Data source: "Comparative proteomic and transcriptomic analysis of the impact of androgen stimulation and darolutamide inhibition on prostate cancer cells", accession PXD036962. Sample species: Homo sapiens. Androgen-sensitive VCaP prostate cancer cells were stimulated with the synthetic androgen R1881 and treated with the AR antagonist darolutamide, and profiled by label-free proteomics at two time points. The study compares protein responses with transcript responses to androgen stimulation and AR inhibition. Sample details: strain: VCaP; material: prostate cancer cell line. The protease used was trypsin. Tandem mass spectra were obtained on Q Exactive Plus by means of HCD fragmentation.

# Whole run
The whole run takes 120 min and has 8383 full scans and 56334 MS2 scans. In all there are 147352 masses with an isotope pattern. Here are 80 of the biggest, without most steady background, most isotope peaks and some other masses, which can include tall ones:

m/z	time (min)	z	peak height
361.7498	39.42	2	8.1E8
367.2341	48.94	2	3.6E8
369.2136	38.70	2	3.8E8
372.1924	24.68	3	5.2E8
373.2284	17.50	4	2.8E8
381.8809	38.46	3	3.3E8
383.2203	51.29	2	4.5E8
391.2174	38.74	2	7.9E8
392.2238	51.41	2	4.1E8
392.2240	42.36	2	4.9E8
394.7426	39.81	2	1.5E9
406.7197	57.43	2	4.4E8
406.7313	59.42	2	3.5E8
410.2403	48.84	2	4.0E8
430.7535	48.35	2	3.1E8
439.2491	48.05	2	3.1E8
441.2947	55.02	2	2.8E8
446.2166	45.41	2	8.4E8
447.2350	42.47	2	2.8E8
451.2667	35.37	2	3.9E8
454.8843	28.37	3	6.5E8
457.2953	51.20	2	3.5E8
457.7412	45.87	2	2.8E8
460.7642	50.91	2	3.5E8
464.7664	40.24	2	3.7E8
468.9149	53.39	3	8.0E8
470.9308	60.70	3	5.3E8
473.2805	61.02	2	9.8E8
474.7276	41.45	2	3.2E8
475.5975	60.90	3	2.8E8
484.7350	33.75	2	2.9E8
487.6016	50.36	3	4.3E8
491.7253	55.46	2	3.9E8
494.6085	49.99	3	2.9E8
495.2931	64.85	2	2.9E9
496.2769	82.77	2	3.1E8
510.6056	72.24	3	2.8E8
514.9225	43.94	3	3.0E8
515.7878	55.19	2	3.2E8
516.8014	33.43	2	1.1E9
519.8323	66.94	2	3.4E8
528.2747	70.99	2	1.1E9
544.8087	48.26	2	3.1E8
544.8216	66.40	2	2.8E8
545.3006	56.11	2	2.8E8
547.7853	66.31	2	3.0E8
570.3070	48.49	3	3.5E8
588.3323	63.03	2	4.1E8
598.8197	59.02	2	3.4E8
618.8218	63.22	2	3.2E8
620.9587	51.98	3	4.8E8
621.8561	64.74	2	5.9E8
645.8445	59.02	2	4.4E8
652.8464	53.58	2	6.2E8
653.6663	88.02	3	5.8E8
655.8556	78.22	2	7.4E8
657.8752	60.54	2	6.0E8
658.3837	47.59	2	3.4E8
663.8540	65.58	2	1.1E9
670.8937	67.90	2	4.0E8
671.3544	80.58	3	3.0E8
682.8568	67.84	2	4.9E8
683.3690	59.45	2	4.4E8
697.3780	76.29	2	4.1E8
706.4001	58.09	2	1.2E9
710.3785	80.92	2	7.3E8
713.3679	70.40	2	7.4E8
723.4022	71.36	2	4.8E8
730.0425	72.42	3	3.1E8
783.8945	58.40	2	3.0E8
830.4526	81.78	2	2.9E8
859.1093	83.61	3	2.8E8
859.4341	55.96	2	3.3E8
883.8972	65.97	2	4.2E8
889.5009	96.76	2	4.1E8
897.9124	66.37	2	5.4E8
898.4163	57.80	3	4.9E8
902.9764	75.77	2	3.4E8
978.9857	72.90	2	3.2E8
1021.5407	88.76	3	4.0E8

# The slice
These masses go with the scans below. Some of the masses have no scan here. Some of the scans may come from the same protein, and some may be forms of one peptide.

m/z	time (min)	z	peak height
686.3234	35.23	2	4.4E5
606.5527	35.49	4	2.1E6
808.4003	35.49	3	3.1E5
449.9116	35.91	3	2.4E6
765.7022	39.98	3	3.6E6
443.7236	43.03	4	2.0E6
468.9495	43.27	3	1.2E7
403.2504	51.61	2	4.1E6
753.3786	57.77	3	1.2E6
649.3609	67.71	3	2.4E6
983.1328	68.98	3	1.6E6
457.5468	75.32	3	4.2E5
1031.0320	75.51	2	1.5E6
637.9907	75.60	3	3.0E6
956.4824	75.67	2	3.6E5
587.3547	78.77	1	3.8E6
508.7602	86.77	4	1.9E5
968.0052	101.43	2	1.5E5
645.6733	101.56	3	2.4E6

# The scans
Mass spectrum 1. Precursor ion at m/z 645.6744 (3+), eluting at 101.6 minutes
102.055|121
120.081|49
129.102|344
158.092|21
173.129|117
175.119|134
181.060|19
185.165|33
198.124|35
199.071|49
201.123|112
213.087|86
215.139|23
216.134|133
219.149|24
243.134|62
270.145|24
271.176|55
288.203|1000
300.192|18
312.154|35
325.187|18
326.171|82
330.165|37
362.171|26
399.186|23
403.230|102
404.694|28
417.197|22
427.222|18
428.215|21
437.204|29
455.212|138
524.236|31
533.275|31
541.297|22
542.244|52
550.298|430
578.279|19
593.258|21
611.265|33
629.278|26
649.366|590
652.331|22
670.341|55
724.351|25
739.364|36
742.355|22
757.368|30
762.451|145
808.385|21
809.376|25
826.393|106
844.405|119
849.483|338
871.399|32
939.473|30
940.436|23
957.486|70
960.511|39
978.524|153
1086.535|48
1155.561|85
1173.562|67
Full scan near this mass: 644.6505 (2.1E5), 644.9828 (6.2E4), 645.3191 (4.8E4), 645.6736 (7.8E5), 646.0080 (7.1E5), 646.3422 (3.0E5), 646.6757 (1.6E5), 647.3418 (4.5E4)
Rank 1: SKPDLESSLESLVFDLR
Est. probability: 0.98
Next best: n/a
Identified fragments:
imm(E) 102.06
imm(F) 120.08
y1-17 158.09
int. SL-28 173.13
y1 175.12
b2-18 198.12
int. SL 201.12
int. PD 213.09
int. LE-28 215.14
b2 216.13
int. LE 243.13
y2-17 271.18
y2 288.20
int. SLV 300.19
int. LES-18 312.15
y5^2 325.19
int. PDL 326.17
int. LES 330.17
int. VFD 362.17
y3 403.23
int. LESS 417.20
b4 428.22
int. PDLE 455.21
y4-17 533.28
b5 541.30
int. PDLES 542.24
y4 550.30
b11-18^2 578.28
int. PDLESS 629.28
y5 649.37
b6-18 652.33
b6 670.34
b7-18 739.36
b7 757.37
y6 762.45
b8-18 826.39
b8 844.41
y7 849.48
b9-18 939.47
b9 957.49
y8-18 960.51
y8 978.52
b10 1086.54
b11-18 1155.56
b11 1173.56

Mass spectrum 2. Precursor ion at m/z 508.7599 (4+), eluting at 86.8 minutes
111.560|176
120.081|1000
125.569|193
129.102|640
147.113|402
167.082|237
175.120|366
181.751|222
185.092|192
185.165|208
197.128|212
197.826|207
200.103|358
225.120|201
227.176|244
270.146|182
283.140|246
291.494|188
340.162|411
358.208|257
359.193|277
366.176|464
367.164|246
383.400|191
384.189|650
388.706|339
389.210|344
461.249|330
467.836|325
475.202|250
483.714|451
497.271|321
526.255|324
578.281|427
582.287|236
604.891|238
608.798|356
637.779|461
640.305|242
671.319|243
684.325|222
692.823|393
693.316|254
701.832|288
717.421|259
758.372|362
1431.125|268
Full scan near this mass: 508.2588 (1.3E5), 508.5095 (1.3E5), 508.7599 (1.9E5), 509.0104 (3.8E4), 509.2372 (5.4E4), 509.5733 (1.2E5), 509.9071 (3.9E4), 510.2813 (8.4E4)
Rank 1: no confident match

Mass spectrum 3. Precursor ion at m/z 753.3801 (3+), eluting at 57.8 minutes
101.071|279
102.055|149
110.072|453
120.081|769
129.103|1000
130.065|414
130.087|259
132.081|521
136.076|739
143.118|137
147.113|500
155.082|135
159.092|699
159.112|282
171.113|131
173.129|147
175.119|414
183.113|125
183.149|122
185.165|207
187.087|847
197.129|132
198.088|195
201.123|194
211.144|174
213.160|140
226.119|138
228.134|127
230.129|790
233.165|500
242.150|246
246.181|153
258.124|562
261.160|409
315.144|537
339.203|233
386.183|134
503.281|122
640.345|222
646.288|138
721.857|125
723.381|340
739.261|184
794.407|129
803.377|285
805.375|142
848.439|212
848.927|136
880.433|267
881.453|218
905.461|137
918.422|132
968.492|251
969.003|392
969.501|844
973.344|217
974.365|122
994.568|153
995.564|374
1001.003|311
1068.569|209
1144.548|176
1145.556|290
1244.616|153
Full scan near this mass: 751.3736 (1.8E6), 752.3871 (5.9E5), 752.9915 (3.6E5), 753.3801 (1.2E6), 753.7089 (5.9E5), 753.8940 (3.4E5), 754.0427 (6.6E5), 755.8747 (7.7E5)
Rank 1: AWGAIM(+15.99)TEADKVSELHQEVK
Est. probability: 0.90
Next best: n/a
Identified fragments:
imm(Q) 101.07
imm(E) 102.06
imm(H) 110.07
y1-18 129.10
y1-17 130.09
y1 147.11
imm(W) 159.09
a2 230.13
int. GAI 242.15
y2 246.18
b2 258.12
b3 315.14
b4 386.18
y4 503.28
y5 640.35
y15^2 880.43
y18-64^2 969.00
y8 969.50
y18^2 1001.00
y9 1068.57

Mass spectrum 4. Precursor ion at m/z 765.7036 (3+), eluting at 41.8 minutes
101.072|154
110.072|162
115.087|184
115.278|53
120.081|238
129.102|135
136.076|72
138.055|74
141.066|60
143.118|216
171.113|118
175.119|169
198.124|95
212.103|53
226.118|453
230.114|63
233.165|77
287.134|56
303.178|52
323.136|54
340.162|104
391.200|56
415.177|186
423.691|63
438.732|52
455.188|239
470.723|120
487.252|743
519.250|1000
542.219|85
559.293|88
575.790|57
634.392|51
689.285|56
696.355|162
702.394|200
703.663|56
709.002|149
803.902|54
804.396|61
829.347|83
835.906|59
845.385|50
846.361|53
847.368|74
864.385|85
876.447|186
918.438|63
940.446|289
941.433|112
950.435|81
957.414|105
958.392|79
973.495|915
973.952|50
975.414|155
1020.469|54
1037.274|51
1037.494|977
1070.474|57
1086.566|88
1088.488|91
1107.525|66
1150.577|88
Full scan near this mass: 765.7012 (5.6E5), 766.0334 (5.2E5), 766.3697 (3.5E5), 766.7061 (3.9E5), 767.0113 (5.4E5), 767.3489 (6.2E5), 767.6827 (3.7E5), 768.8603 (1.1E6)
Rank 1: VAPQNDSFGTQLPPM(+15.99)HQQQR
Est. probability: 0.99
Next best: n/a
Identified fragments:
imm(Q) 101.07
imm(H) 110.07
imm(F) 120.08
a2 143.12
b2 171.11
y1 175.12
int. PQ-28 198.12
int. TQ-18 212.10
int. PQ 226.12
int. TQ 230.11
int. GTQ 287.13
y2 303.18
int. PQN 340.16
int. PQND 455.19
y7^2 470.72
y8-64^2 487.25
y8^2 519.25
int. PQNDS 542.22
y4 559.29
y9^2 575.79
int. PQNDSF 689.29
y5 696.36
y18^3 709.00
y14-64^2 803.90
y14^2 835.91
y7-64 876.45
y16-64^2 918.44
y7 940.45
y16-18^2 941.43
y16^2 950.44
y8-64 973.50
y8-17 1020.47
y8 1037.49
y9 1150.58

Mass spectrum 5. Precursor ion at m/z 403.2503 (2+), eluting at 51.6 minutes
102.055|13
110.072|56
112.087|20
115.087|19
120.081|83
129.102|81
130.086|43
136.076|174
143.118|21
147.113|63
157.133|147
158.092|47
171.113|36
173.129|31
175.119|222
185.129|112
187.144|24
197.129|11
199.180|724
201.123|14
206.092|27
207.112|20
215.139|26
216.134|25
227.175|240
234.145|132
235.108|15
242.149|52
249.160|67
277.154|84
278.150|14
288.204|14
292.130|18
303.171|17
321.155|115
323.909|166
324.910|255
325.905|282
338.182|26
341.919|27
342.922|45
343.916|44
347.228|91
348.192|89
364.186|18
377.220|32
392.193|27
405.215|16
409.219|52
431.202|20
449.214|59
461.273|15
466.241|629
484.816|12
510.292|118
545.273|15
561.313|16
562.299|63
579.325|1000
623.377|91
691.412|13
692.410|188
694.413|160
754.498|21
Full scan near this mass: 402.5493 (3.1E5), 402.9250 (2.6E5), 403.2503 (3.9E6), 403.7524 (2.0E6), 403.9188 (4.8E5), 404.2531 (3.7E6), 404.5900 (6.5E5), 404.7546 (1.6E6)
Rank 1: LLIGAYR
Est. probability: 0.95
Next best: n/a
Identified fragments:
imm(R-17) 112.09
imm(Y) 136.08
int. IG-28 143.12
y1-17 158.09
int. IG 171.11
y1 175.12
a2 199.18
int. AY-28 207.11
b2 227.18
int. AY 235.11
int. IGA 242.15
int. GAY 292.13
y2-17 321.16
y2 338.18
y3-17 392.19
int. IGAY 405.22
y3 409.22
y4-17 449.21
y4 466.24
y5-17 562.30
y5 579.33
y6 692.41

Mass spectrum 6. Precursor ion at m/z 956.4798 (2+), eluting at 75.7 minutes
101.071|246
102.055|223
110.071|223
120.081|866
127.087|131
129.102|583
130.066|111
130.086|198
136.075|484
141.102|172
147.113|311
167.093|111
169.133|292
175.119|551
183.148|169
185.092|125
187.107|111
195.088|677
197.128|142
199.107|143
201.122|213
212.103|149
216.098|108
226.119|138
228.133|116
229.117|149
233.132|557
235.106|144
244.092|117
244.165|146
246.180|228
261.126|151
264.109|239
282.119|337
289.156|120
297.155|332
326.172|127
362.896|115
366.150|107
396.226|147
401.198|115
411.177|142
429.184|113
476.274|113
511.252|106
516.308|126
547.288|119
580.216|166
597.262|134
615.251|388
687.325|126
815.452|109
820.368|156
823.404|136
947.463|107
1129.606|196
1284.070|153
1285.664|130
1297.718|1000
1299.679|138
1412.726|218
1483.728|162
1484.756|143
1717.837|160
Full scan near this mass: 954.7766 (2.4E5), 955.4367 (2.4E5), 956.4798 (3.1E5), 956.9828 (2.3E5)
Rank 1: GHSFADPASNLGLEDIIR
Est. probability: 0.99
Next best: n/a
Identified fragments:
imm(E) 102.06
imm(H) 110.07
imm(F) 120.08
a2 167.09
y1 175.12
b2 195.09
b3-18 264.11
b3 282.12
b4-18 411.18
b4 429.18
y4 516.31
b6 615.25
y7 815.45
p-18^2 947.46
y10 1129.61
y12 1297.72
y13 1412.73
y16 1717.84

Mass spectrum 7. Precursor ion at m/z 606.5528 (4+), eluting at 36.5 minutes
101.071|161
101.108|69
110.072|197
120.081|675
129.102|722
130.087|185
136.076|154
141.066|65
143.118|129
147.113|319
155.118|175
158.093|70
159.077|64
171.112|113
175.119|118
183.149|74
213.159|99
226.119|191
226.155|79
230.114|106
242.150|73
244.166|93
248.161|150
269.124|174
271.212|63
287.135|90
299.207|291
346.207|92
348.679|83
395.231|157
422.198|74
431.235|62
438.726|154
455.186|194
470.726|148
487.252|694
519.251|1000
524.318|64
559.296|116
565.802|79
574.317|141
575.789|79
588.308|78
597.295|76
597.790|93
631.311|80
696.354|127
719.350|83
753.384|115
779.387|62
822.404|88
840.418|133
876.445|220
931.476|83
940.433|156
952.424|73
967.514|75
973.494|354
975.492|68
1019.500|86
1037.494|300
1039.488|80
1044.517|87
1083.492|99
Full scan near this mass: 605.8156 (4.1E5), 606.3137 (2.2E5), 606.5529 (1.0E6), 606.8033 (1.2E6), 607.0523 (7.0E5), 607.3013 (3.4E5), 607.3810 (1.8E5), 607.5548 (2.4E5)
Relative to scan 4, this peptide measures about 128.09 Da heavier. Recurring here: that scan's y1, y4, y5, y7, y7^2, y8, y8^2 and y9^2. Moved by the same mass: that scan's b2 to 299.21 (b3 here).
Rank 1: KVAPQNDSFGTQLPPM(+15.99)HQQQR
Est. probability: 0.99
Next best: n/a
Identified fragments:
imm(Q) 101.07
a1 101.11
imm(H) 110.07
imm(F) 120.08
int. GT-18 141.07
int. VA-28 143.12
y1-17 158.09
int. GT 159.08
int. VA 171.11
y1 175.12
int. PQ 226.12
int. TQ 230.11
int. QL 242.15
int. GTQ-18 269.12
a3 271.21
int. GTQ 287.14
b3 299.21
y5^2 348.68
y6^2 422.20
y3 431.24
y7-64^2 438.73
int. PQND 455.19
y7^2 470.73
y8-64^2 487.25
y8^2 519.25
b5 524.32
y4 559.30
y9^2 575.79
y10-17^2 631.31
y5 696.35
b7 753.38
y6-64 779.39
b8-18 822.40
b8 840.42
y7-64 876.45
y7 940.43
y8-64 973.49
y8 1037.49
b10 1044.52

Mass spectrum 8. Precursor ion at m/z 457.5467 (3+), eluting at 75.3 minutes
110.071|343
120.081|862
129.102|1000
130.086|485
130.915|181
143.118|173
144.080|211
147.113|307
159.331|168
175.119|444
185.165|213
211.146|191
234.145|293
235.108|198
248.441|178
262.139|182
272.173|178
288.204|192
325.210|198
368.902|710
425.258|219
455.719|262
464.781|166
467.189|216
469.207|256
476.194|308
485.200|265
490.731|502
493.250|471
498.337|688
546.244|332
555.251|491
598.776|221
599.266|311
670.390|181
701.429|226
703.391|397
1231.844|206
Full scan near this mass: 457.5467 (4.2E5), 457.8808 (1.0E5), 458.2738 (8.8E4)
Rank 1: unidentified

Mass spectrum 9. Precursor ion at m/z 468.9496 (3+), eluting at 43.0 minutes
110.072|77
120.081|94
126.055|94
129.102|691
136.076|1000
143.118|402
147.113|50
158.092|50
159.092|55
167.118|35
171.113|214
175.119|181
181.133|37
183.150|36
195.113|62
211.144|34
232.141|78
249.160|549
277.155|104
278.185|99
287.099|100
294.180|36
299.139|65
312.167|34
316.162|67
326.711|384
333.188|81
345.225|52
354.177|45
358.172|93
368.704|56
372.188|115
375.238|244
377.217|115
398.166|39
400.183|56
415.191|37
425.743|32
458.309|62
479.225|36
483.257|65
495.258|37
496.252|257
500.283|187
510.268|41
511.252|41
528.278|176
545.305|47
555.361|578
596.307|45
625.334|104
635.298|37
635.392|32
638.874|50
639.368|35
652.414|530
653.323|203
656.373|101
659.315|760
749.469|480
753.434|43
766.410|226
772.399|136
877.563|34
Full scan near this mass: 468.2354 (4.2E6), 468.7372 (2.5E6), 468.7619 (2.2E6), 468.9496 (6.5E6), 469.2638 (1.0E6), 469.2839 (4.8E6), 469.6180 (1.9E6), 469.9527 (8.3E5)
Rank 1: KGGDGIKPPPIIGR
Est. probability: 0.99
Next best: n/a
Identified fragments:
y1-17 158.09
y1 175.12
y2 232.14
y5^2 278.19
int. GGDG 287.10
y6^2 326.71
y3 345.23
b4 358.17
b8-17^2 368.70
y7^2 375.24
b8^2 377.22
b5-17 398.17
b5 415.19
b9^2 425.74
y4 458.31
a6 500.28
b6-18 510.27
b6-17 511.25
b6 528.28
y5 555.36
y6-17 635.39
y13^2 638.87
y6 652.41
b7 656.37
y7 749.47
b8 753.43
y8 877.56
Another precursor seems to contribute: YLYYTGR/2 at m/z 468.24, with b2 277.16, y3 333.19, y4 496.25, y5 659.32, y6 772.40

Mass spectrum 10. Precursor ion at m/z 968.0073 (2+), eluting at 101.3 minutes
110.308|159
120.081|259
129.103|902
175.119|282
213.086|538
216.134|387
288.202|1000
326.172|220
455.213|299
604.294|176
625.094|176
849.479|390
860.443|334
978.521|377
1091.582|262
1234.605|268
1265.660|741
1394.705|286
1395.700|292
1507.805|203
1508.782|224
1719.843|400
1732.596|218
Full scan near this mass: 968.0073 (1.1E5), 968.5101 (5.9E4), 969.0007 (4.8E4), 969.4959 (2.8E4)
The same neutral mass as scan 1, at another charge and at about the same time. The peaks in common include scan 1's b2, y1, y2, y7 and y8.
Rank 1: SKPDLESSLESLVFDLR
Est. probability: 0.99
Next best: n/a
Identified fragments:
imm(F) 120.08
y1 175.12
int. PD 213.09
b2 216.13
y2 288.20
int. PDL 326.17
int. PDLE 455.21
y7 849.48
y15^2 860.44
y8 978.52
y11 1265.66
y12 1394.71
y12 M+1 1395.70
y13 1507.81

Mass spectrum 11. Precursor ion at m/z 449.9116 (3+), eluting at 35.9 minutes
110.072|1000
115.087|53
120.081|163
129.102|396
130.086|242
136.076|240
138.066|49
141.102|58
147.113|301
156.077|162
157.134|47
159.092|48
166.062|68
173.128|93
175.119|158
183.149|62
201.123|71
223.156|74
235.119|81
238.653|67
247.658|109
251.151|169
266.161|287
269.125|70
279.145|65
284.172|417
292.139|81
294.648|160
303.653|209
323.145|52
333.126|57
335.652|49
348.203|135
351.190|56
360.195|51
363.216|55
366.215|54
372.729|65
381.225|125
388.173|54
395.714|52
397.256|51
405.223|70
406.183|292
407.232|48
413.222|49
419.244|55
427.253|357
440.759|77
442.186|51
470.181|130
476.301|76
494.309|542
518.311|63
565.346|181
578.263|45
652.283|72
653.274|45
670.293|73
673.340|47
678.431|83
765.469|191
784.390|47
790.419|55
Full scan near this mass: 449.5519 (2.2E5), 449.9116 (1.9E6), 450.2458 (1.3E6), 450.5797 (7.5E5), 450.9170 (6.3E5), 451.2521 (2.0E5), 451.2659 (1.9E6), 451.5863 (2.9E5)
Rank 1: M(+15.99)GQHISLAPIHK
Est. probability: 0.99
Next best: n/a
Identified fragments:
imm(H) 110.07
y1-18 129.10
y1-17 130.09
y1 147.11
int. IS-28 173.13
int. IS 201.12
int. HI-28 223.16
y4^2 247.66
int. HI 251.15
y2-18 266.16
b3-64 269.13
y2 284.17
b5^2 292.14
int. GQH 323.15
b3 333.13
b6^2 335.65
int. PIH 348.20
y3 397.26
b4-64 406.18
a4 442.19
b4 470.18
y4-18 476.30
y4 494.31
y5 565.35
b6-18 652.28
b6-17 653.27
b6 670.29
y6 678.43
y7 765.47
b8-64 790.42

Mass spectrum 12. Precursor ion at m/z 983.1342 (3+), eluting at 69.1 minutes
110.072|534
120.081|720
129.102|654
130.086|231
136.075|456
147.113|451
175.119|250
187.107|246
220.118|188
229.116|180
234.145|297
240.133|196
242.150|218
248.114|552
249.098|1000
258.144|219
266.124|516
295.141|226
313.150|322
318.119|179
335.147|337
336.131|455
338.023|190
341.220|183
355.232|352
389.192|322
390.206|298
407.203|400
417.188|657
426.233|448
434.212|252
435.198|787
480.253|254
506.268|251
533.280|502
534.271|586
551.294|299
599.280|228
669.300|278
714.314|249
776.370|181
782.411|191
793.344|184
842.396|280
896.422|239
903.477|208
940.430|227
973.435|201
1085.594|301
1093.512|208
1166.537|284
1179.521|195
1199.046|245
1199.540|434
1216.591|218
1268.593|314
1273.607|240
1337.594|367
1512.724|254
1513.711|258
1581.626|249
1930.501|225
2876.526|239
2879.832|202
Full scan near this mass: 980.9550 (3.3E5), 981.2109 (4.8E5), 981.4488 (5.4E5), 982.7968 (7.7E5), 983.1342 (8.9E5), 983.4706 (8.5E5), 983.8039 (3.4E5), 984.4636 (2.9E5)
Rank 1: QHSVVPSQIFELEDGTSSYKDFAM(+15.99)SK with an M+1 precursor
Est. probability: 0.85
Next best: n/a
Identified fragments:
imm(H) 110.07
imm(F) 120.08
y1-18 129.10
y1-17 130.09
imm(Y) 136.08
y1 147.11
int. SV 187.11
y2 234.15
int. QI 242.15
b2-18 248.11
b2-17 249.10
b2 266.12
int. PSQ-18 295.14
int. PSQ 313.15
b3-18 335.15
b3-17 336.13
int. PSQI 426.23
b4-18 434.21
b4-17 435.20
b9-17^2 480.25
b5-18 533.28
b5-17 534.27
b5 551.29
y5 599.28
y12^2 669.30
y6 714.31
y7 842.40
y10 1179.52
y12-64 1273.61
y12 1337.59

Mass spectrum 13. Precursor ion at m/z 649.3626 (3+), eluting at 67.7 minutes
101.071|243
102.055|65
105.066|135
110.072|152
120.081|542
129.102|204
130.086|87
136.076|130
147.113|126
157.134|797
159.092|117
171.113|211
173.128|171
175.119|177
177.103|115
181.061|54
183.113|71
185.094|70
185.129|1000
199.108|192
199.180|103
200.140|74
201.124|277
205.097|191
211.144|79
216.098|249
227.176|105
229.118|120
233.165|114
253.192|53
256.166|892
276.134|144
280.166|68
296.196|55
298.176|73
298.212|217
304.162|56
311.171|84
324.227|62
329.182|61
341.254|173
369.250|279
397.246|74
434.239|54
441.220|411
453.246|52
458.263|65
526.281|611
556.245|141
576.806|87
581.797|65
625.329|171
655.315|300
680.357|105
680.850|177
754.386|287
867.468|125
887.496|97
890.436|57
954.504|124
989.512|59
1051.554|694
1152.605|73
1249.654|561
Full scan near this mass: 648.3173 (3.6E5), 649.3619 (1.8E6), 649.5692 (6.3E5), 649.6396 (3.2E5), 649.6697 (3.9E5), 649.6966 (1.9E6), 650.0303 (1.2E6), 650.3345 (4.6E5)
Rank 1: ALAILSQPTPSLVVDHER
Est. probability: 0.99
Next best: n/a
Identified fragments:
imm(Q) 101.07
imm(E) 102.06
imm(H) 110.07
a2 157.13
int. PT-28 171.11
int. LS-28 173.13
y1 175.12
int. LS-18 183.11
int. PS 185.09
b2 185.13
int. PT 199.11
int. IL-28 199.18
int. LS 201.12
int. SQ 216.10
int. IL 227.18
b3 256.17
int. PSL-18 280.17
int. PSL 298.18
int. LAI 298.21
y2 304.16
int. LSQ-18 311.17
int. LSQ 329.18
a4 341.25
b4 369.25
int. PSLV 397.25
y7^2 434.24
y3 441.22
y9^2 526.28
y4 556.25
y10^2 576.81
y11^2 625.33
y5 655.32
y12-18^2 680.36
y12-17^2 680.85
y6 754.39
y7 867.47
y8 954.50
y9 1051.55
y10 1152.61
y11 1249.65

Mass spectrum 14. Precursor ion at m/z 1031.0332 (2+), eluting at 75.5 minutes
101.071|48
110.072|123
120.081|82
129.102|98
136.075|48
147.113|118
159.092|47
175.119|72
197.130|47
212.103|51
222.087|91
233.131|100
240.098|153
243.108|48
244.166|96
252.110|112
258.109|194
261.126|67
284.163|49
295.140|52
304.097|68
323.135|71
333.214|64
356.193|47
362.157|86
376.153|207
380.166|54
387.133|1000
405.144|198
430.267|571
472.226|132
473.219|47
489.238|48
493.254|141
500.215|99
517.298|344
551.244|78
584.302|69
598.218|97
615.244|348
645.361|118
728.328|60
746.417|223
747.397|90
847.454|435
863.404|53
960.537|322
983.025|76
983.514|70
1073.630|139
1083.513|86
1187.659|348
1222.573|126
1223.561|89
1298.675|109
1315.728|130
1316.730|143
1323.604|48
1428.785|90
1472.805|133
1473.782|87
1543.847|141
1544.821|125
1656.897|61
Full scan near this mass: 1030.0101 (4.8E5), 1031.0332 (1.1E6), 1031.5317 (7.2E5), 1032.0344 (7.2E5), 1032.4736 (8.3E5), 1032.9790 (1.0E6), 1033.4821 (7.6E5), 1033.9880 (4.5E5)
Rank 1: EQM(+15.99)IDLQNLLTTQSPSVK
Est. probability: 0.99
Next best: n/a
Identified fragments:
imm(Q) 101.07
y1-18 129.10
y1 147.11
int. M(+15.99)I-28 233.13
b2-18 240.10
int. QN 243.11
b2 258.11
int. M(+15.99)I 261.13
int. PSV 284.16
y3 333.21
int. LQN 356.19
int. M(+15.99)ID 376.15
b3-18 387.13
b3 405.14
y4 430.27
int. M(+15.99)IDL 489.24
b4-18 500.22
y5 517.30
b5-18 615.24
y6 645.36
b6-18 728.33
y7 746.42
y8 847.45
y9 960.54
y10 1073.63
b9-18 1083.51
y11 1187.66
y12 1315.73
y12 M+1 1316.73
y13 1428.79
y14 1543.85
y15 1656.90

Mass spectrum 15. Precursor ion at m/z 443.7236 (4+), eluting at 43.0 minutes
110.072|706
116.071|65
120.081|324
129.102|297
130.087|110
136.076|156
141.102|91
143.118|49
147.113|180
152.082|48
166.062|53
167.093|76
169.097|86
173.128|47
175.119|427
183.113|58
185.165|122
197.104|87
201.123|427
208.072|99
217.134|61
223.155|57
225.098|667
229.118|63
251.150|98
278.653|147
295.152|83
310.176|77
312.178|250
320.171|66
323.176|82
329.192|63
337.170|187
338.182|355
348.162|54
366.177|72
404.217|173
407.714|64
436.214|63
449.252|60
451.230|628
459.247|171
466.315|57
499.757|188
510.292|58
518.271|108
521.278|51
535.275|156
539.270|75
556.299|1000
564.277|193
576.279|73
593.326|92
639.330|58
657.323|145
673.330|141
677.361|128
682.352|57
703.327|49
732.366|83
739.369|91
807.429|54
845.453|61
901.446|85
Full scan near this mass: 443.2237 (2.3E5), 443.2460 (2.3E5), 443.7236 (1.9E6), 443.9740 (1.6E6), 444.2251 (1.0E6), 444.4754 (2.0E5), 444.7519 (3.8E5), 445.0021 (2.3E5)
Rank 1: SHLPTHLDPAM(+15.99)PFHR
Est. probability: 0.99
Next best: n/a
Identified fragments:
imm(H) 110.07
imm(F) 120.08
int. PA-28 141.10
int. PA 169.10
y1 175.12
a2 197.10
int. LD-28 201.12
int. HL-28 223.16
b2 225.10
int. LD 229.12
int. HL 251.15
y4^2 278.65
y2-17 295.15
y2 312.18
b3-18 320.17
b6^2 337.17
b3 338.18
int. HLD 366.18
y7-64^2 404.22
y7^2 436.21
int. HLPT 449.25
b8^2 451.23
y3 459.25
b9^2 499.76
b5-18 518.27
b10^2 535.28
y4-17 539.27
y4 556.30
int. PTHLD 564.28
b12^2 657.32
y5 703.33
y7-64 807.43
b8 901.45

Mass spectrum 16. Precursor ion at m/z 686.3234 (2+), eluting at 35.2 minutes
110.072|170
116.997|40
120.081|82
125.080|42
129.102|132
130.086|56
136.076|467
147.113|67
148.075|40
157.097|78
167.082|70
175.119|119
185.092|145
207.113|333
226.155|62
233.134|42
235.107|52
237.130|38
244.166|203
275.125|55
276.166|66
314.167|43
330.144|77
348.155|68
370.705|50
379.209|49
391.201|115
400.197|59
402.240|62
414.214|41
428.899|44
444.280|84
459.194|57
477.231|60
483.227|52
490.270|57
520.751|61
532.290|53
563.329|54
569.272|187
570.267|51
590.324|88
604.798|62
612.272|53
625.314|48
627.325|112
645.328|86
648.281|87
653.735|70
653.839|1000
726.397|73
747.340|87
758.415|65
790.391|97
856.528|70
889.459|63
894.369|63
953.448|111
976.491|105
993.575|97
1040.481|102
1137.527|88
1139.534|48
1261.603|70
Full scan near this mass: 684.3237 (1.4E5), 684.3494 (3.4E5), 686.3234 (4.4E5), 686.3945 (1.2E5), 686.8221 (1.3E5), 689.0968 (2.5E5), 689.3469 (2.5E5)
Rank 1: YAPSYYHVM(+15.99)PK
Est. probability: 0.99
Next best: n/a
Identified fragments:
imm(H) 110.07
y1-18 129.10
y1-17 130.09
imm(Y) 136.08
y1 147.11
a2 207.11
y2-18 226.16
b2 235.11
y2 244.17
y5^2 314.17
int. PSY-18 330.14
int. PSY 348.16
y3 391.20
int. YHV 400.20
y7^2 477.23
y4 490.27
y8^2 520.75
y5-64 563.33
y9^2 569.27
y10^2 604.80
y5 627.33
int. PSYYH 648.28
y6-64 726.40
int. PSYYHV 747.34
y6 790.39
y7-64 889.46
y7 953.45
y8-64 976.49
y8 1040.48
y9 1137.53

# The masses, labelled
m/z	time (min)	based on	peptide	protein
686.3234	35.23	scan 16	YAPSYYHVM(+15.99)PK	ATAD2
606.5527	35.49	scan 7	KVAPQNDSFGTQLPPM(+15.99)HQQQR	a variant or close relative of FUBP1
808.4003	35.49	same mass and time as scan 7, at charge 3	KVAPQNDSFGTQLPPM(+15.99)HQQQR	a variant or close relative of FUBP1
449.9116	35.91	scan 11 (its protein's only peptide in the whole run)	M(+15.99)GQHISLAPIHK	MNAT1 (rests on one peptide)
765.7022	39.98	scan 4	VAPQNDSFGTQLPPM(+15.99)HQQQR	a variant or close relative of FUBP1
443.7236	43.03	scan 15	SHLPTHLDPAM(+15.99)PFHR	NCOR1
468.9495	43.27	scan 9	KGGDGIKPPPIIGR	OLA1
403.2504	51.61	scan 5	LLIGAYR	MPHOSPH8 (or a close relative)
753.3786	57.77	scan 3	AWGAIM(+15.99)TEADKVSELHQEVK	PACSIN1
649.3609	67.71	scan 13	ALAILSQPTPSLVVDHER	ATAD2
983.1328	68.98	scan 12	QHSVVPSQIFELEDGTSSYKDFAM(+15.99)SK with an M+1 precursor	HNRNPLL
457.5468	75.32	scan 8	unassigned	-
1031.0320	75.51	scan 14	EQM(+15.99)IDLQNLLTTQSPSVK	UTP14A
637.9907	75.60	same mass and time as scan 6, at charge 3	GHSFADPASNLGLEDIIR	NCOR1
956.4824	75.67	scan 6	GHSFADPASNLGLEDIIR	NCOR1
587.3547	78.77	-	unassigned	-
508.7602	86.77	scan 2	unassigned	-
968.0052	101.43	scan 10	SKPDLESSLESLVFDLR	MPHOSPH8
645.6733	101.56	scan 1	SKPDLESSLESLVFDLR	MPHOSPH8

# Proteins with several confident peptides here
- Scans 1, 5 and 10: 2 peptides of M-phase phosphoprotein 8 (MPHOSPH8, Q99549). These scans cover residues 182-198 and 850-856 of its 860 residues. 1 of the peptides could also come from a close relative.
- Scans 4 and 7: 2 peptides of Far upstream element-binding protein 1 (FUBP1, Q96AE4) or of its close relatives.
- Scans 6 and 15: 2 peptides of Nuclear receptor corepressor 1 (NCOR1, O75376). These scans cover residues 1562-1576 and 2251-2268 of its 2440 residues.
- Scans 13 and 16: 2 peptides of ATPase family AAA domain-containing protein 2 (ATAD2, Q6PL18). These scans cover residues 1118-1128 and 1315-1332 of its 1390 residues.